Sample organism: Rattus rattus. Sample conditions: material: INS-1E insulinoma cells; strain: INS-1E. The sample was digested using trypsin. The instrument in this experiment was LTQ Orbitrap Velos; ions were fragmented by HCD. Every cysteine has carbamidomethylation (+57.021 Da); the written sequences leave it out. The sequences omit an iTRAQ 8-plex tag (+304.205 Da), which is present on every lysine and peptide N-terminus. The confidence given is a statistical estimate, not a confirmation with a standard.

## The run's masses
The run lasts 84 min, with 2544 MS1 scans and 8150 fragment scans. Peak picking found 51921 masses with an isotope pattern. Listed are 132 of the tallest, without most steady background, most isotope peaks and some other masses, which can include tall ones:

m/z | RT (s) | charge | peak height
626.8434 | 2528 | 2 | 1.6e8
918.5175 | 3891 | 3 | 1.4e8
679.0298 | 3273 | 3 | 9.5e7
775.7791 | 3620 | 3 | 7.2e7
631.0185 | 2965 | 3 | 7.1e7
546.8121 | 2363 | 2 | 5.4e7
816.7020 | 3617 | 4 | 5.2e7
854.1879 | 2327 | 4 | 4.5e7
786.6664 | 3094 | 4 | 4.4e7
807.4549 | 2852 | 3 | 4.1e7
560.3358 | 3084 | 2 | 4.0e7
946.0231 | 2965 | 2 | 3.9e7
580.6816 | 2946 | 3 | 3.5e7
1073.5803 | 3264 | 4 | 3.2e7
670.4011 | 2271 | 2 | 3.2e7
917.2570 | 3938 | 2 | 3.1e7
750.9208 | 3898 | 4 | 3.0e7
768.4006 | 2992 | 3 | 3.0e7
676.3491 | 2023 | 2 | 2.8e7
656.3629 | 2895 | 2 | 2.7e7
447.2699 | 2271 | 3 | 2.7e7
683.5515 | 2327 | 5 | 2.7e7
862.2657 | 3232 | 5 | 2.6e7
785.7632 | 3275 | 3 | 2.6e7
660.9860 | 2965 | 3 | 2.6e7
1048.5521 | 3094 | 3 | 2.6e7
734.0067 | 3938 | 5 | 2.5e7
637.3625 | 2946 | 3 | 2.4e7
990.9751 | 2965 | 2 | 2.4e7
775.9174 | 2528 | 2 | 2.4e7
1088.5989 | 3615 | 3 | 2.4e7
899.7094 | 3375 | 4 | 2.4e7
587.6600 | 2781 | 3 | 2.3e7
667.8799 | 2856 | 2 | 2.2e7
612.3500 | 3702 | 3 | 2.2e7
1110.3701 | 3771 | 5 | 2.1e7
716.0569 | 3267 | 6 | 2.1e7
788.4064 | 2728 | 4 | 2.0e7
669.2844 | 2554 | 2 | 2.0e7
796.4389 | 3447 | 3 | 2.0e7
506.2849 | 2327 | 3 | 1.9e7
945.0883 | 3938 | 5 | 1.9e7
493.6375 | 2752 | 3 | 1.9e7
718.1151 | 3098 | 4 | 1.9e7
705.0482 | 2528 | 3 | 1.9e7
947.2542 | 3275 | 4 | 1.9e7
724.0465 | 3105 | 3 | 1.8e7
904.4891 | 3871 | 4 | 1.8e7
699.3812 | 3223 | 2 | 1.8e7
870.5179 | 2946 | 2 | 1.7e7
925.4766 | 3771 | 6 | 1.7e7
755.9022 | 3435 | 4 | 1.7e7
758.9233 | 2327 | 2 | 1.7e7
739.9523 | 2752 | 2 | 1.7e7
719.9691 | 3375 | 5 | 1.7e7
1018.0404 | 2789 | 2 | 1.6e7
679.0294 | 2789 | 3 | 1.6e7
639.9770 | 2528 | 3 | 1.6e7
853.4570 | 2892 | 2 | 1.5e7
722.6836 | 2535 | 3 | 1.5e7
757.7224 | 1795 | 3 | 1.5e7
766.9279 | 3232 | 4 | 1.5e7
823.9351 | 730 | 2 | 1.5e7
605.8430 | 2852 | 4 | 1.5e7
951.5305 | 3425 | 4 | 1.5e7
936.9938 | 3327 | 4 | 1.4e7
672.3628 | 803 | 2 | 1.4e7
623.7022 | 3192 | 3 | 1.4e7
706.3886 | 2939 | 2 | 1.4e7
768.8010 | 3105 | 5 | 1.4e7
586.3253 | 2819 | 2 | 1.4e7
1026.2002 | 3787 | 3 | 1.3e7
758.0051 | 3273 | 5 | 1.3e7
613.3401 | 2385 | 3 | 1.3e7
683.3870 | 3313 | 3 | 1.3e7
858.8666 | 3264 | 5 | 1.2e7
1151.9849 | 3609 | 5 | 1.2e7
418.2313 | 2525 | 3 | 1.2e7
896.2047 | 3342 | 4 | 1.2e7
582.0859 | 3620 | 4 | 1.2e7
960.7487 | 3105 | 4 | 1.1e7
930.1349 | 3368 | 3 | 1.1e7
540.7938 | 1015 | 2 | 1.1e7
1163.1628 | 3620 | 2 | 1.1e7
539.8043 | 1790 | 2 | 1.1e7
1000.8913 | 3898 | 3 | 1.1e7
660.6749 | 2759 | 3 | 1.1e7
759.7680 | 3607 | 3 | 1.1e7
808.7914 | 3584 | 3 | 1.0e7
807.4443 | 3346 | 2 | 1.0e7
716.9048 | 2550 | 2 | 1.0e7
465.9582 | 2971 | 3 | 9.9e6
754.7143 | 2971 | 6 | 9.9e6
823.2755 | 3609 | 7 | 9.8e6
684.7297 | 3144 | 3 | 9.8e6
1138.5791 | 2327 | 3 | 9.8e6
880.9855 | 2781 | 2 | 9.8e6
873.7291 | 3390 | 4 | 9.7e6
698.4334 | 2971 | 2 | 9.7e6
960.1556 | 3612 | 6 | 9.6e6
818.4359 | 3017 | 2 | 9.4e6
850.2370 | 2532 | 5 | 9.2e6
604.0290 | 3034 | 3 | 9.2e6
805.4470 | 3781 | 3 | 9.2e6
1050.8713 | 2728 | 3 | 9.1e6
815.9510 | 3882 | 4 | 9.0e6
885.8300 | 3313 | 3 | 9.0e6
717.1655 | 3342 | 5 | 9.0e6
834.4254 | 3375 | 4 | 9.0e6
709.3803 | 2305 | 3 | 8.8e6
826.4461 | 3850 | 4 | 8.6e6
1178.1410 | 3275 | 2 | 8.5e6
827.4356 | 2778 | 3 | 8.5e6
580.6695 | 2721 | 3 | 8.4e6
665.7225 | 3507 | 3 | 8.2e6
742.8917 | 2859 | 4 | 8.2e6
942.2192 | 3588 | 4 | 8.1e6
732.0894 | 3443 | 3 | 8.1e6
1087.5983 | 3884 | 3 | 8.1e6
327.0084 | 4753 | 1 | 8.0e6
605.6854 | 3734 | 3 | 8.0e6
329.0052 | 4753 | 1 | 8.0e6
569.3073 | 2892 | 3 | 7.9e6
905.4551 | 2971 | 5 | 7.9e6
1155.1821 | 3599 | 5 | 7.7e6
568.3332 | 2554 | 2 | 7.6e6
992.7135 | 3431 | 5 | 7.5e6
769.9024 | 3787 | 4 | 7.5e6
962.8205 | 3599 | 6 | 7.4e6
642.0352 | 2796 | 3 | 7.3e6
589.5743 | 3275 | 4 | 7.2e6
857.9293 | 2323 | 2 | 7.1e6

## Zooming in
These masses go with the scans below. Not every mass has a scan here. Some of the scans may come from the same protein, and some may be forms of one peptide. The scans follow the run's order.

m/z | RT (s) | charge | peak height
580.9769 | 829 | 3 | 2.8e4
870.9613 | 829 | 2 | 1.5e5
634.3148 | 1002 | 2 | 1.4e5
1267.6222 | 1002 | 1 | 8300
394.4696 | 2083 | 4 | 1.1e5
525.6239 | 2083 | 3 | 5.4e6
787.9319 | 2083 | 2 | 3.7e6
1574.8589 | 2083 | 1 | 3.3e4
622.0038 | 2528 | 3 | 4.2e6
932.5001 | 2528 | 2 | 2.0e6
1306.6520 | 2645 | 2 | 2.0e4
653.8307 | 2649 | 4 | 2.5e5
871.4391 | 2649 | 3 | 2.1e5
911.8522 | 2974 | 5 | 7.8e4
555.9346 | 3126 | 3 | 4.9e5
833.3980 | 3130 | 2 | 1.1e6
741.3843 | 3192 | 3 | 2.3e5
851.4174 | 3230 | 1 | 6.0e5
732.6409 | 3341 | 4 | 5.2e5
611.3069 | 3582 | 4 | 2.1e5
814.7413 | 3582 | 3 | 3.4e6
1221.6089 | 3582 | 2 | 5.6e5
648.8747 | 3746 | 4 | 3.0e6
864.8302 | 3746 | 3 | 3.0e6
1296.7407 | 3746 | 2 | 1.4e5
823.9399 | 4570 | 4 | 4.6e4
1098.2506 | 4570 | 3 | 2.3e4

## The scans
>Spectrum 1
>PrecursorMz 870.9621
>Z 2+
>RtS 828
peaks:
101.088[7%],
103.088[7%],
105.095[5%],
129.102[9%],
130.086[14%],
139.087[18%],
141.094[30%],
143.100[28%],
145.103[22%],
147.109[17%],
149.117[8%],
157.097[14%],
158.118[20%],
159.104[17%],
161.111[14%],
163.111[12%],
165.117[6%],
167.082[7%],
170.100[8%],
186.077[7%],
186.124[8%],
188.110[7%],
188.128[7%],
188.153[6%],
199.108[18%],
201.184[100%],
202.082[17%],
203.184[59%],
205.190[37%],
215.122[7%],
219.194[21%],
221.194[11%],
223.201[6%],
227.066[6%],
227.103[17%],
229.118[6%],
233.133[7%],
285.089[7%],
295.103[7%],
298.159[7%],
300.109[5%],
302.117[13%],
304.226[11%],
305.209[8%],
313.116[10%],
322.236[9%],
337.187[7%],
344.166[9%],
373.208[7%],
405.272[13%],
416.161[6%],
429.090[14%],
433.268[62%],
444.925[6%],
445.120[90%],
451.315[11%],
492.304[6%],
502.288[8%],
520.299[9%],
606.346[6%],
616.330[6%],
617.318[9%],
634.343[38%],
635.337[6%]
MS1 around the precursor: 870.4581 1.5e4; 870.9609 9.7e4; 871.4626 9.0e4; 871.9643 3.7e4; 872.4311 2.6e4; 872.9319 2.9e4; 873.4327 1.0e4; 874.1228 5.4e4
Peptide: QSNVEDSPEK
Est. probability: 90%
Runners-up: n/a
Protein: SH3 and multiple ankyrin repeat domains protein 2 (Shank2, Q9QX74, Rattus norvegicus)
What each peak is: 451.32 = y1 | 433.27 = b1 | 520.30 = b2 | 634.34 = b3 | 502.29 = b2-18 | 616.33 = b3-18 | 617.32 = b3-17 | 405.27 = a1 | 492.30 = a2 | 606.35 = a3 | 305.21 = intact tag | 635.34 = b3 iso1

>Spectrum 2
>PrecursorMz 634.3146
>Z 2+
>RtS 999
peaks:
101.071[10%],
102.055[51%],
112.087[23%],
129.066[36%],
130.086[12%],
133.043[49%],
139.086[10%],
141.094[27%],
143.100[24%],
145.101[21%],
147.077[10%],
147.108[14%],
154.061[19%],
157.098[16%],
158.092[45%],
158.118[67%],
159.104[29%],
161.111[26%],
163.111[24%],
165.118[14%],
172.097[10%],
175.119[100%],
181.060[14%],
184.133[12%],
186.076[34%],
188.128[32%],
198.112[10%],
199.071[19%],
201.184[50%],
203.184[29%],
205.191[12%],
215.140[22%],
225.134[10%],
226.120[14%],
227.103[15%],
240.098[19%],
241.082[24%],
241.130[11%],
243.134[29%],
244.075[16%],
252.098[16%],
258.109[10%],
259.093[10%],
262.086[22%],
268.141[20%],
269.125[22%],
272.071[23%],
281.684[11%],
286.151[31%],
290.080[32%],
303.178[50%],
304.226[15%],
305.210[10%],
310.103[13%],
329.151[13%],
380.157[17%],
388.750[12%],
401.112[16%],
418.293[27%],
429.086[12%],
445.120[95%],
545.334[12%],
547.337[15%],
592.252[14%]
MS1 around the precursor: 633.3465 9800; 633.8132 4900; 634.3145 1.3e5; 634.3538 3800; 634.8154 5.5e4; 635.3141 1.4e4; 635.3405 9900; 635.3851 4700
Peptide: LEECEQR
Est. probability: 99%
Runners-up: n/a
Protein: Microtubule-actin cross-linking factor 1 (Macf1, D3ZHV2, Rattus norvegicus)
What each peak is: 175.12 = y1 | 303.18 = y2 | 592.25 = y4 | 418.29 = b1 | 547.34 = b2 | 158.09 = y1-17 | 286.15 = y2-17 | 101.07 = imm(Q) | 102.06 = imm(E) | 112.09 = imm(R-17) | 133.04 = imm(C(cam)) | 305.21 = intact tag

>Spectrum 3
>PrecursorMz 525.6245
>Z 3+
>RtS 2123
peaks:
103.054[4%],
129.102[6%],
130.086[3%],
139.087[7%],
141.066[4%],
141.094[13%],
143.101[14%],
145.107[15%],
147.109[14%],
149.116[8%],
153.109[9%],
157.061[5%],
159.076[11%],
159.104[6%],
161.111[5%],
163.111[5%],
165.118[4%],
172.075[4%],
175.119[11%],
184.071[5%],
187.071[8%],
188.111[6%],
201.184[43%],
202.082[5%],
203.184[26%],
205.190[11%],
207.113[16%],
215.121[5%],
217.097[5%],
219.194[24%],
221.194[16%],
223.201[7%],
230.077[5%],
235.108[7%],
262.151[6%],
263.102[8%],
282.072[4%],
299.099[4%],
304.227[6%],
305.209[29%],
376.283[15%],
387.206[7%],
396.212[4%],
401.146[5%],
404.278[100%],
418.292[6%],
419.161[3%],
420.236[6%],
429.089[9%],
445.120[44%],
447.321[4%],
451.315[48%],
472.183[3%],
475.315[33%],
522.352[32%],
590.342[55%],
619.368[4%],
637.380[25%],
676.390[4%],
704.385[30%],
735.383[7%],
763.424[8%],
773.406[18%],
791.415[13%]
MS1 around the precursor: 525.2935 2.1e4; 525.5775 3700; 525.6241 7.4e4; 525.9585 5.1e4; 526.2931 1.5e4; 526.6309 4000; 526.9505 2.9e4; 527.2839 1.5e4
Peptide: VADNSFDAK
Est. probability: 99%
Runners-up: n/a
Protein: Nucleolar and coiled-body phosphoprotein 1 (Nolc1, P41777, Rattus norvegicus)
What each peak is: 451.32 = y1 | 522.35 = y2 | 637.38 = y3 | 404.28 = b1 | 475.32 = b2 | 590.34 = b3 | 704.39 = b4 | 791.42 = b5 | 619.37 = y3-18 | 773.41 = b5-18 | 376.28 = a1 | 447.32 = a2 | 676.39 = a4 | 763.42 = a5 | 159.08 = int AD-28 | 184.07 = int NS-18 | 187.07 = int AD | 202.08 = int NS | 207.11 = int SF-28 | 217.10 = int SF-18 | 230.08 = int DN | 235.11 = int SF | 263.10 = int FD | 305.21 = intact tag

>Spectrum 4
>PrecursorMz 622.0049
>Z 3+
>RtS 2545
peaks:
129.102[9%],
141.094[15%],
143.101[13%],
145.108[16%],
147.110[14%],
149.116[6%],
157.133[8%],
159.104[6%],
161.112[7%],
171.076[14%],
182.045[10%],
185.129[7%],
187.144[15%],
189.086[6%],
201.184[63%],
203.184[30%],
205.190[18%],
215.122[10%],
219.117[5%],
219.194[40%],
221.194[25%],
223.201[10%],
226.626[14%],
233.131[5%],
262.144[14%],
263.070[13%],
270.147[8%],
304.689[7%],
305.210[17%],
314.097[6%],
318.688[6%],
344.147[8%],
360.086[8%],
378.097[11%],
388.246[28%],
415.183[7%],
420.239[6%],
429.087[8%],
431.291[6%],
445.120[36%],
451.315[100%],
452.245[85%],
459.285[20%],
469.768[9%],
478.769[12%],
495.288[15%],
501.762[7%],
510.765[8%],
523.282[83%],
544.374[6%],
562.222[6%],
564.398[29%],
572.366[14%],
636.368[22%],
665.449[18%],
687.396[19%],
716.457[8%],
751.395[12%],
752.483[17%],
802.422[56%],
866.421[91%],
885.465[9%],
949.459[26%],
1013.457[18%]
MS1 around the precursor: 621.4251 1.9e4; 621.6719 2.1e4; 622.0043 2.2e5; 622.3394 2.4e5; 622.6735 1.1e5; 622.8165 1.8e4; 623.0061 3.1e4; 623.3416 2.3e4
Peptide: M[Oxidation]ALDDM[Oxidation]VSTLK
Est. probability: 99%
Runners-up: n/a
Protein: T-complex protein 1 subunit gamma (Cct3, Q6P502, Rattus norvegicus)
What each peak is: 451.32 = y1 | 564.40 = y2 | 665.45 = y3 | 752.48 = y4 | 452.25 = b1 | 523.28 = b2 | 636.37 = b3 | 751.40 = b4 | 866.42 = b5 | 1013.46 = b6 | 459.29 = b2-64 | 572.37 = b3-64 | 687.40 = b4-64 | 802.42 = b5-64 | 949.46 = b6-64 | 495.29 = a2 | 344.15 = int LDD | 378.10 = int DDM[Oxidation] | 415.18 = int ALDD | 305.21 = intact tag

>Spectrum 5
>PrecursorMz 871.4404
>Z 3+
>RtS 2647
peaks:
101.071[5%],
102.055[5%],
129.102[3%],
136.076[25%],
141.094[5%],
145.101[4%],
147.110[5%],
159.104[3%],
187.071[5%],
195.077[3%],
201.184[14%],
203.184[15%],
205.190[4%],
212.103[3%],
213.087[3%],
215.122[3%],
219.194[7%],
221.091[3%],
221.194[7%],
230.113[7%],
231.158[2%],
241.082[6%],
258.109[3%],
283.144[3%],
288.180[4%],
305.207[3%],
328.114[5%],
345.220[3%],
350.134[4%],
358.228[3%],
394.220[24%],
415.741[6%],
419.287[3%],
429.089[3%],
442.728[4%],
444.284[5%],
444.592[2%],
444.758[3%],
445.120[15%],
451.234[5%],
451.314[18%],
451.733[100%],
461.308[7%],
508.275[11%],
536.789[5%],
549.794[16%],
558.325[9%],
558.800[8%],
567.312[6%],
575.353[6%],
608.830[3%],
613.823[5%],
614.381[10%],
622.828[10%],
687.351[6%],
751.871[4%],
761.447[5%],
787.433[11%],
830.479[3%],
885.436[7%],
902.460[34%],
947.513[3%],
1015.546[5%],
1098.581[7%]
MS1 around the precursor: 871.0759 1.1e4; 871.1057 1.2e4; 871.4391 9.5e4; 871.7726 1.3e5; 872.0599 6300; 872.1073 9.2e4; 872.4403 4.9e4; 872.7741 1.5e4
Peptide: RNPDDITQEEYGEFYK
Est. probability: 99%
Runners-up: n/a
Protein: Heat shock protein HSP 90-beta (Hsp90ab1, P34058, Rattus norvegicus)
What each peak is: 451.31 = y1 | 614.38 = y2 | 761.45 = y3 | 947.51 = y5 | 461.31 = b1 | 231.16 = b1^2 | 575.35 = b2 | 288.18 = b2^2 | 787.43 = b4 | 394.22 = b4^2 | 902.46 = b5 | 451.73 = b5^2 | 1015.55 = b6 | 508.28 = b6^2 | 558.80 = b7^2 | 622.83 = b8^2 | 687.35 = b9^2 | 751.87 = b10^2 | 558.33 = b2-17 | 885.44 = b5-17 | 442.73 = b5-18^2 | 1098.58 = b7-18 | 549.79 = b7-18^2 | 613.82 = b8-18^2 | 187.07 = int GE | 212.10 = int NP | 213.09 = int PD | 221.09 = int YG | 230.11 = int TQ | 258.11 = int QE | 328.11 = int PDD | 350.13 = int EYG | 101.07 = imm(Q) | 102.06 = imm(E) | 136.08 = imm(Y) | 305.21 = intact tag

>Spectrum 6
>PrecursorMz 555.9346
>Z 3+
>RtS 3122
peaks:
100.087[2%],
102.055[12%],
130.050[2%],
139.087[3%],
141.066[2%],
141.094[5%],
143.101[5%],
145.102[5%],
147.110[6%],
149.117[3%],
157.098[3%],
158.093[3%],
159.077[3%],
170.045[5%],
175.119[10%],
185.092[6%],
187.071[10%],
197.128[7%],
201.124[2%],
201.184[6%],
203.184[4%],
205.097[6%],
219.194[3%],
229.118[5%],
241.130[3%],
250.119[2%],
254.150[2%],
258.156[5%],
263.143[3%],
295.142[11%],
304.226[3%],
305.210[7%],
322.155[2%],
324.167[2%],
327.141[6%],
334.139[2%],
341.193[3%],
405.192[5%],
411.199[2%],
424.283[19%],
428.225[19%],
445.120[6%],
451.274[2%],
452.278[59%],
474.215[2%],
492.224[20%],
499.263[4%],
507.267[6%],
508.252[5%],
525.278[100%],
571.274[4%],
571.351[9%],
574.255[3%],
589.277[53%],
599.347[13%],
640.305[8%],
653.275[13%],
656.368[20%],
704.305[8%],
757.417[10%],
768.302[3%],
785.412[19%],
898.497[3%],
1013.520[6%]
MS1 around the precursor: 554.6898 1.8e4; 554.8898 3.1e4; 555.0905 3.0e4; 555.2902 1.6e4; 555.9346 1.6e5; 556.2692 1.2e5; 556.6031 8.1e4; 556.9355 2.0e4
Peptide: FFGEIDPSM[Oxidation]M[Oxidation]R
Est. probability: 99%
Runners-up: n/a
Protein: Calcium voltage-gated channel auxiliary subunit alpha2delta 1 (Cacna2d1, A0A0G2K8L7, Rattus norvegicus)
What each peak is: 175.12 = y1 | 322.16 = y2 | 653.28 = y5 | 327.14 = y5^2 | 768.30 = y6 | 452.28 = b1 | 599.35 = b2 | 656.37 = b3 | 785.41 = b4 | 898.50 = b5 | 1013.52 = b6 | 158.09 = y1-17 | 258.16 = y2-64 | 405.19 = y3-64 | 492.22 = y4-64 | 589.28 = y5-64 | 295.14 = y5-64^2 | 704.31 = y6-64 | 424.28 = a1 | 571.35 = a2 | 757.42 = a4 | 334.14 = int FGE | 102.06 = imm(E) | 305.21 = intact tag

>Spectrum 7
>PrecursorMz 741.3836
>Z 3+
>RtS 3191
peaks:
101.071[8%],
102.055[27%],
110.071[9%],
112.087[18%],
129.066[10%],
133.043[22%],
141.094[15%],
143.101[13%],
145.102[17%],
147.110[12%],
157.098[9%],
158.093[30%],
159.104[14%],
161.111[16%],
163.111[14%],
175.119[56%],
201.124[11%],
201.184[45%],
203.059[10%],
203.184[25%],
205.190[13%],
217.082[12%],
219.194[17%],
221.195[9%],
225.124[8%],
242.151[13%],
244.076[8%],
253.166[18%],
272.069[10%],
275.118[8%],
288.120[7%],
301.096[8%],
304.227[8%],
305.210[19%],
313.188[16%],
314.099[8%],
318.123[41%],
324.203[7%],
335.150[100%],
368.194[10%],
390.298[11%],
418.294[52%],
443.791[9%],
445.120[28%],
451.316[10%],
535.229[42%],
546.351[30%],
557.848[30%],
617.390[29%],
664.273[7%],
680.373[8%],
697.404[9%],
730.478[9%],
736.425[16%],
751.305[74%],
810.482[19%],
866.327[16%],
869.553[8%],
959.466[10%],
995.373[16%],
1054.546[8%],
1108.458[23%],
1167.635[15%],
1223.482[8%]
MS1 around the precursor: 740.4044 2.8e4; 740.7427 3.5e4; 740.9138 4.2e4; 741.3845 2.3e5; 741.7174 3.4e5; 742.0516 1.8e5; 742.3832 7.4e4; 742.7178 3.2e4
Peptide: IQALRLDIEDSEAECR
Est. probability: 99%
Runners-up: n/a
Protein: Microtubule-actin cross-linking factor 1 (Macf1, D3ZHV2, Rattus norvegicus)
What each peak is: 175.12 = y1 | 335.15 = y2 | 535.23 = y4 | 664.27 = y5 | 751.31 = y6 | 866.33 = y7 | 995.37 = y8 | 1108.46 = y9 | 1223.48 = y10 | 418.29 = b1 | 546.35 = b2 | 617.39 = b3 | 730.48 = b4 | 443.79 = b5^2 | 557.85 = b7^2 | 736.43 = b10^2 | 158.09 = y1-17 | 318.12 = y2-17 | 869.55 = b5-17 | 390.30 = a1 | 217.08 = int SE | 288.12 = int SEA | 313.19 = int QAL | 101.07 = imm(Q) | 102.06 = imm(E) | 112.09 = imm(R-17) | 133.04 = imm(C(cam)) | 305.21 = intact tag

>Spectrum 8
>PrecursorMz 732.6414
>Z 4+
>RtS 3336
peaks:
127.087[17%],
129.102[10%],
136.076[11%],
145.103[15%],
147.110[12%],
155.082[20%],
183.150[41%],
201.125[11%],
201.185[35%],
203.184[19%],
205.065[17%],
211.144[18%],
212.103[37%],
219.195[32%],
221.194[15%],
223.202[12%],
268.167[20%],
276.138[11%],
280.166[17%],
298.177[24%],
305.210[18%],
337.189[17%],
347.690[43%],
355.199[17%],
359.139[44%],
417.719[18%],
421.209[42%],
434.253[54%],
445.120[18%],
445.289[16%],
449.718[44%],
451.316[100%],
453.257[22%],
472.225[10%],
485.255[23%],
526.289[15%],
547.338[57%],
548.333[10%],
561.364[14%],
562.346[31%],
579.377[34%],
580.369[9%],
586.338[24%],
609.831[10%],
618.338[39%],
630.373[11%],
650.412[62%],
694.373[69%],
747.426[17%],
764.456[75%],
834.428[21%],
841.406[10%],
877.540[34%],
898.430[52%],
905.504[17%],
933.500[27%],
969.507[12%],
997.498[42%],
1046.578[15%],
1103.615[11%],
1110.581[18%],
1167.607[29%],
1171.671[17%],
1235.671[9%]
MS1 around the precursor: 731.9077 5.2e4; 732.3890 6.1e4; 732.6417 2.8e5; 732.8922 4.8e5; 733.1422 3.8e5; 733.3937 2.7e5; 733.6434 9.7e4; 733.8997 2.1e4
Peptide: ELM[Dioxidation]MGVLGPLSIDPNM[Oxidation]LNAQK
Est. probability: 45%
Runners-up: ELMM[Dioxidation]GVLGPLSIDPNM[Oxidation]LNAQK 30%; ELM[Dioxidation]MGVLGPLSIDP[Oxidation]NMLNAQK 15%
Protein: Microtubule-actin cross-linking factor 1 (Macf1, D3ZHV2, Rattus norvegicus)
What each peak is for the first candidate: 451.32 = y1 | 579.38 = y2 | 650.41 = y3 | 764.46 = y4 | 877.54 = y5 | 1235.67 = y8 | 618.34 = y8^2 | 434.25 = b1 | 547.34 = b2 | 841.41 = b4 | 898.43 = b5 | 997.50 = b6 | 1110.58 = b7 | 1167.61 = b8 | 561.36 = y2-18 | 562.35 = y2-17 | 747.43 = y4-17 | 1171.67 = y8-64 | 586.34 = y8-64^2 | 609.83 = y8-17^2 | 969.51 = a6 | 127.09 = int GP-28 | 155.08 = int GP | 183.15 = int PL-28 | 201.13 = int LS | 211.14 = int PL | 212.10 = int PN | 268.17 = int LGP | 280.17 = int PLS-18 | 298.18 = int PLS | 355.20 = int GPLS | 359.14 = int PNM[Oxidation] | 472.23 = int PNM[Oxidation]L | 526.29 = int PLSID | 305.21 = intact tag | 548.33 = b2 iso1

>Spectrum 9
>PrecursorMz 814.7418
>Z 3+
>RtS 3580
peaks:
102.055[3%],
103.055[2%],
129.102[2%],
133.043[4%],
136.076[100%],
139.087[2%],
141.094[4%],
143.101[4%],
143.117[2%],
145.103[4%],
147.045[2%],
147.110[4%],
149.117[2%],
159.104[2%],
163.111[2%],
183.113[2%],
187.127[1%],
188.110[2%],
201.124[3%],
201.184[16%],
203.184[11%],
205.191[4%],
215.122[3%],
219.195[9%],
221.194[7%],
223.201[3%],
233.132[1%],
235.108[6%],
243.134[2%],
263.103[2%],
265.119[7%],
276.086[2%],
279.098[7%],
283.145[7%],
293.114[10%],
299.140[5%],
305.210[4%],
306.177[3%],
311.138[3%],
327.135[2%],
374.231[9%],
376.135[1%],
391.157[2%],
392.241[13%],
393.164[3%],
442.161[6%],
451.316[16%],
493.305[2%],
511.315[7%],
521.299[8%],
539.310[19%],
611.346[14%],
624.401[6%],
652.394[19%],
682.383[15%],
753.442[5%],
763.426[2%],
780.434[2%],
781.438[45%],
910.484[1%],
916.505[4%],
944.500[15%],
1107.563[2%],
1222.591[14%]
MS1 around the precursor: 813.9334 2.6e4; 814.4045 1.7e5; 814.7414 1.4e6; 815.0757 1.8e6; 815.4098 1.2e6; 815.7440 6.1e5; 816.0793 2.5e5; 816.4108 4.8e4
Peptide: SFLEYYDFYEVACK
Est. probability: 99%
Runners-up: n/a
Protein: Ubiquitin-conjugating enzyme E2 Z (Ube2z, Q3B7D1, Rattus norvegicus)
What each peak is: 451.32 = y1 | 611.35 = y2 | 306.18 = y2^2 | 682.38 = y3 | 910.48 = y5 | 392.24 = b1 | 539.31 = b2 | 652.39 = b3 | 781.44 = b4 | 944.50 = b5 | 1107.56 = b6 | 1222.59 = b7 | 521.30 = b2-18 | 763.43 = b4-18 | 511.32 = a2 | 624.40 = a3 | 753.44 = a4 | 916.51 = a5 | 235.11 = int DF-28 | 243.13 = int LE | 263.10 = int DF | 265.12 = int EY-28 | 279.10 = int YD | 283.15 = int FY-28 | 293.11 = int EY | 299.14 = int YY-28 | 311.14 = int FY | 327.14 = int YY | 442.16 = int YYD | 102.06 = imm(E) | 133.04 = imm(C(cam)) | 136.08 = imm(Y) | 305.21 = intact tag

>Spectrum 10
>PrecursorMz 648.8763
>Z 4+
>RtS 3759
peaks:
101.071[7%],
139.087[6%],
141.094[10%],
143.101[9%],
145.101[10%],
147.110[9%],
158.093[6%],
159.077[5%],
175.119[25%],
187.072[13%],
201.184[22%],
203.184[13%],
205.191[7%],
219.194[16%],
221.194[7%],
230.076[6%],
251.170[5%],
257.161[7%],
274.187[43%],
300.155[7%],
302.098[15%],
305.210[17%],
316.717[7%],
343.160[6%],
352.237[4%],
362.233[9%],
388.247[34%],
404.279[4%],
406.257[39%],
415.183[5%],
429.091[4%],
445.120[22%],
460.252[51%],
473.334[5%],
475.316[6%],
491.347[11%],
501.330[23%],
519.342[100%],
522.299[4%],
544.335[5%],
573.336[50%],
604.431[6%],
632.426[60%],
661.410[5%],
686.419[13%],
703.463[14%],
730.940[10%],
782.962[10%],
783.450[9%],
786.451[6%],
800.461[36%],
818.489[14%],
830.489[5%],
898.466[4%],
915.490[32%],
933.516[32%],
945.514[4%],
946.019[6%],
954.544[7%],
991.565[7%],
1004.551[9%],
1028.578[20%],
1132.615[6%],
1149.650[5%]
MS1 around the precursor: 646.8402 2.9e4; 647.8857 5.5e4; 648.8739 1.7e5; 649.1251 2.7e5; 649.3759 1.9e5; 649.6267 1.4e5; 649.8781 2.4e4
Peptide: TLLADDAQKLDNLLGEVR
Est. probability: 99%
Runners-up: n/a
Protein: Microtubule-actin cross-linking factor 1 (Macf1, D3ZHV2, Rattus norvegicus)
What each peak is: 175.12 = y1 | 274.19 = y2 | 460.25 = y4 | 573.34 = y5 | 686.42 = y6 | 800.46 = y7 | 915.49 = y8 | 1028.58 = y9 | 730.94 = y10^2 | 830.49 = y12^2 | 945.51 = y14^2 | 406.26 = b1 | 519.34 = b2 | 632.43 = b3 | 703.46 = b4 | 818.49 = b5 | 933.52 = b6 | 1004.55 = b7 | 1132.62 = b8 | 782.96 = b9^2 | 158.09 = y1-17 | 257.16 = y2-17 | 898.47 = y8-17 | 786.45 = y11-17^2 | 501.33 = b2-18 | 491.35 = a2 | 604.43 = a3 | 159.08 = int AD-28 | 187.07 = int AD | 230.08 = int DN | 300.16 = int LAD | 302.10 = int ADD | 343.16 = int LDN | 415.18 = int LADD | 661.41 = int KLD | 101.07 = imm(Q) | 305.21 = intact tag | 946.02 = y14^2 iso1

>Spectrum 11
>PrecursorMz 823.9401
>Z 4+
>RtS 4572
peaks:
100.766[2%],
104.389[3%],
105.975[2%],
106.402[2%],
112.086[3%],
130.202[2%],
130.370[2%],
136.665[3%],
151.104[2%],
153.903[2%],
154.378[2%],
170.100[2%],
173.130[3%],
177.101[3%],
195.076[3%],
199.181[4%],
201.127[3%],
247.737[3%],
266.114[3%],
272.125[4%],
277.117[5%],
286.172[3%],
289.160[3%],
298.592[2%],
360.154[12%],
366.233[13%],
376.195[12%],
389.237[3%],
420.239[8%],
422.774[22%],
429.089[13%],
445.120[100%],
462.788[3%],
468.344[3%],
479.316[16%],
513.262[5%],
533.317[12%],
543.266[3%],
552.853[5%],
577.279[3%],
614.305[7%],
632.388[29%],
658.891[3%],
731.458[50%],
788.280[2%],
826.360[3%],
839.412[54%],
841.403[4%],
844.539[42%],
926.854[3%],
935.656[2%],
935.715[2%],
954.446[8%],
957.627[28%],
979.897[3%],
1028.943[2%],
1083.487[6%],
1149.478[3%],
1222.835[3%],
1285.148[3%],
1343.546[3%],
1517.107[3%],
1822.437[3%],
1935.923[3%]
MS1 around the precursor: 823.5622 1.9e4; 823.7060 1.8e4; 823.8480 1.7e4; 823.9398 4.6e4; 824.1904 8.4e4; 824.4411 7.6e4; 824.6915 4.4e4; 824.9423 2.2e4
Peptide: DLVVLLFETALLSSGFSLEDPQTHSNR
Est. probability: 99%
Runners-up: n/a
Protein: Heat shock protein HSP 90-beta (Hsp90ab1, P34058, Rattus norvegicus)
What each peak is: 289.16 = y2 | 376.20 = y3 | 513.26 = y4 | 614.31 = y5 | 839.41 = y7 | 954.45 = y8 | 1083.49 = y9 | 420.24 = b1 | 533.32 = b2 | 632.39 = b3 | 731.46 = b4 | 844.54 = b5 | 957.63 = b6 | 272.13 = y2-17 | 173.13 = int LS-28 | 201.13 = int LS | 277.12 = int FE | 286.17 = int TAL | 112.09 = imm(R-17)

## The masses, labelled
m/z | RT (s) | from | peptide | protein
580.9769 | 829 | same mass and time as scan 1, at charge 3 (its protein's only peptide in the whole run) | QSNVEDSPEK | Shank2 (rests on one peptide)
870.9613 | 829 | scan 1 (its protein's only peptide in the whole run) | QSNVEDSPEK | Shank2 (rests on one peptide)
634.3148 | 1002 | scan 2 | LEECEQR | Macf1
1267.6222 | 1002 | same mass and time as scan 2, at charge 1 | LEECEQR | Macf1
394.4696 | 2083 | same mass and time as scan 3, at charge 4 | VADNSFDAK | Nolc1
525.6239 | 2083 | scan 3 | VADNSFDAK | Nolc1
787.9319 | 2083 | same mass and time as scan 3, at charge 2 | VADNSFDAK | Nolc1
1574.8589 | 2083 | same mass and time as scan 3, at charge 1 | VADNSFDAK | Nolc1
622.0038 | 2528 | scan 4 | M[Oxidation]ALDDM[Oxidation]VSTLK | Cct3
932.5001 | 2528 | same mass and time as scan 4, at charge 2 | M[Oxidation]ALDDM[Oxidation]VSTLK | Cct3
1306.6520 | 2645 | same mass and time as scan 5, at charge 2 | RNPDDITQEEYGEFYK | Hsp90ab1
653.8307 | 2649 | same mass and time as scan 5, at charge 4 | RNPDDITQEEYGEFYK | Hsp90ab1
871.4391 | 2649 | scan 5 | RNPDDITQEEYGEFYK | Hsp90ab1
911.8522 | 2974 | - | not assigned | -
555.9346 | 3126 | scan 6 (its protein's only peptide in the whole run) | FFGEIDPSM[Oxidation]M[Oxidation]R | Cacna2d1 (rests on one peptide)
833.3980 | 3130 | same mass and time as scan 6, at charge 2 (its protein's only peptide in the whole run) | FFGEIDPSM[Oxidation]M[Oxidation]R | Cacna2d1 (rests on one peptide)
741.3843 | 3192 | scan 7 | IQALRLDIEDSEAECR | Macf1
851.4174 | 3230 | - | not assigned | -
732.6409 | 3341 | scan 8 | ELM[Dioxidation]MGVLGPLSIDPNM[Oxidation]LNAQK (site uncertain) | Macf1
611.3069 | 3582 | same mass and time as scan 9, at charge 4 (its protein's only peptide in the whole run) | SFLEYYDFYEVACK | Ube2z (rests on one peptide)
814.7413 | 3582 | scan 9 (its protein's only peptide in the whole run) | SFLEYYDFYEVACK | Ube2z (rests on one peptide)
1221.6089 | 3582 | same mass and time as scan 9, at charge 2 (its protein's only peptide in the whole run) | SFLEYYDFYEVACK | Ube2z (rests on one peptide)
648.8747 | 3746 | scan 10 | TLLADDAQKLDNLLGEVR | Macf1
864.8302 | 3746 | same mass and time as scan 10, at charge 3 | TLLADDAQKLDNLLGEVR | Macf1
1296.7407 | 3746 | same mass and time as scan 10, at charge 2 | TLLADDAQKLDNLLGEVR | Macf1
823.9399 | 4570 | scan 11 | DLVVLLFETALLSSGFSLEDPQTHSNR | Hsp90ab1
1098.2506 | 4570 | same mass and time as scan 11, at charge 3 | DLVVLLFETALLSSGFSLEDPQTHSNR | Hsp90ab1

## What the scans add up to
- Scans 2, 7, 8 and 10: 4 peptides of Microtubule-actin cross-linking factor 1 (Macf1, D3ZHV2, Rattus norvegicus). These scans cover residues 1060-1066, 2530-2550, 3107-3122 and 4664-4681 of its 5430 residues.
- Scans 5 and 11: 2 peptides of Heat shock protein HSP 90-beta (Hsp90ab1, P34058, Rattus norvegicus). These scans cover residues 291-306 and 653-679 of its 724 residues.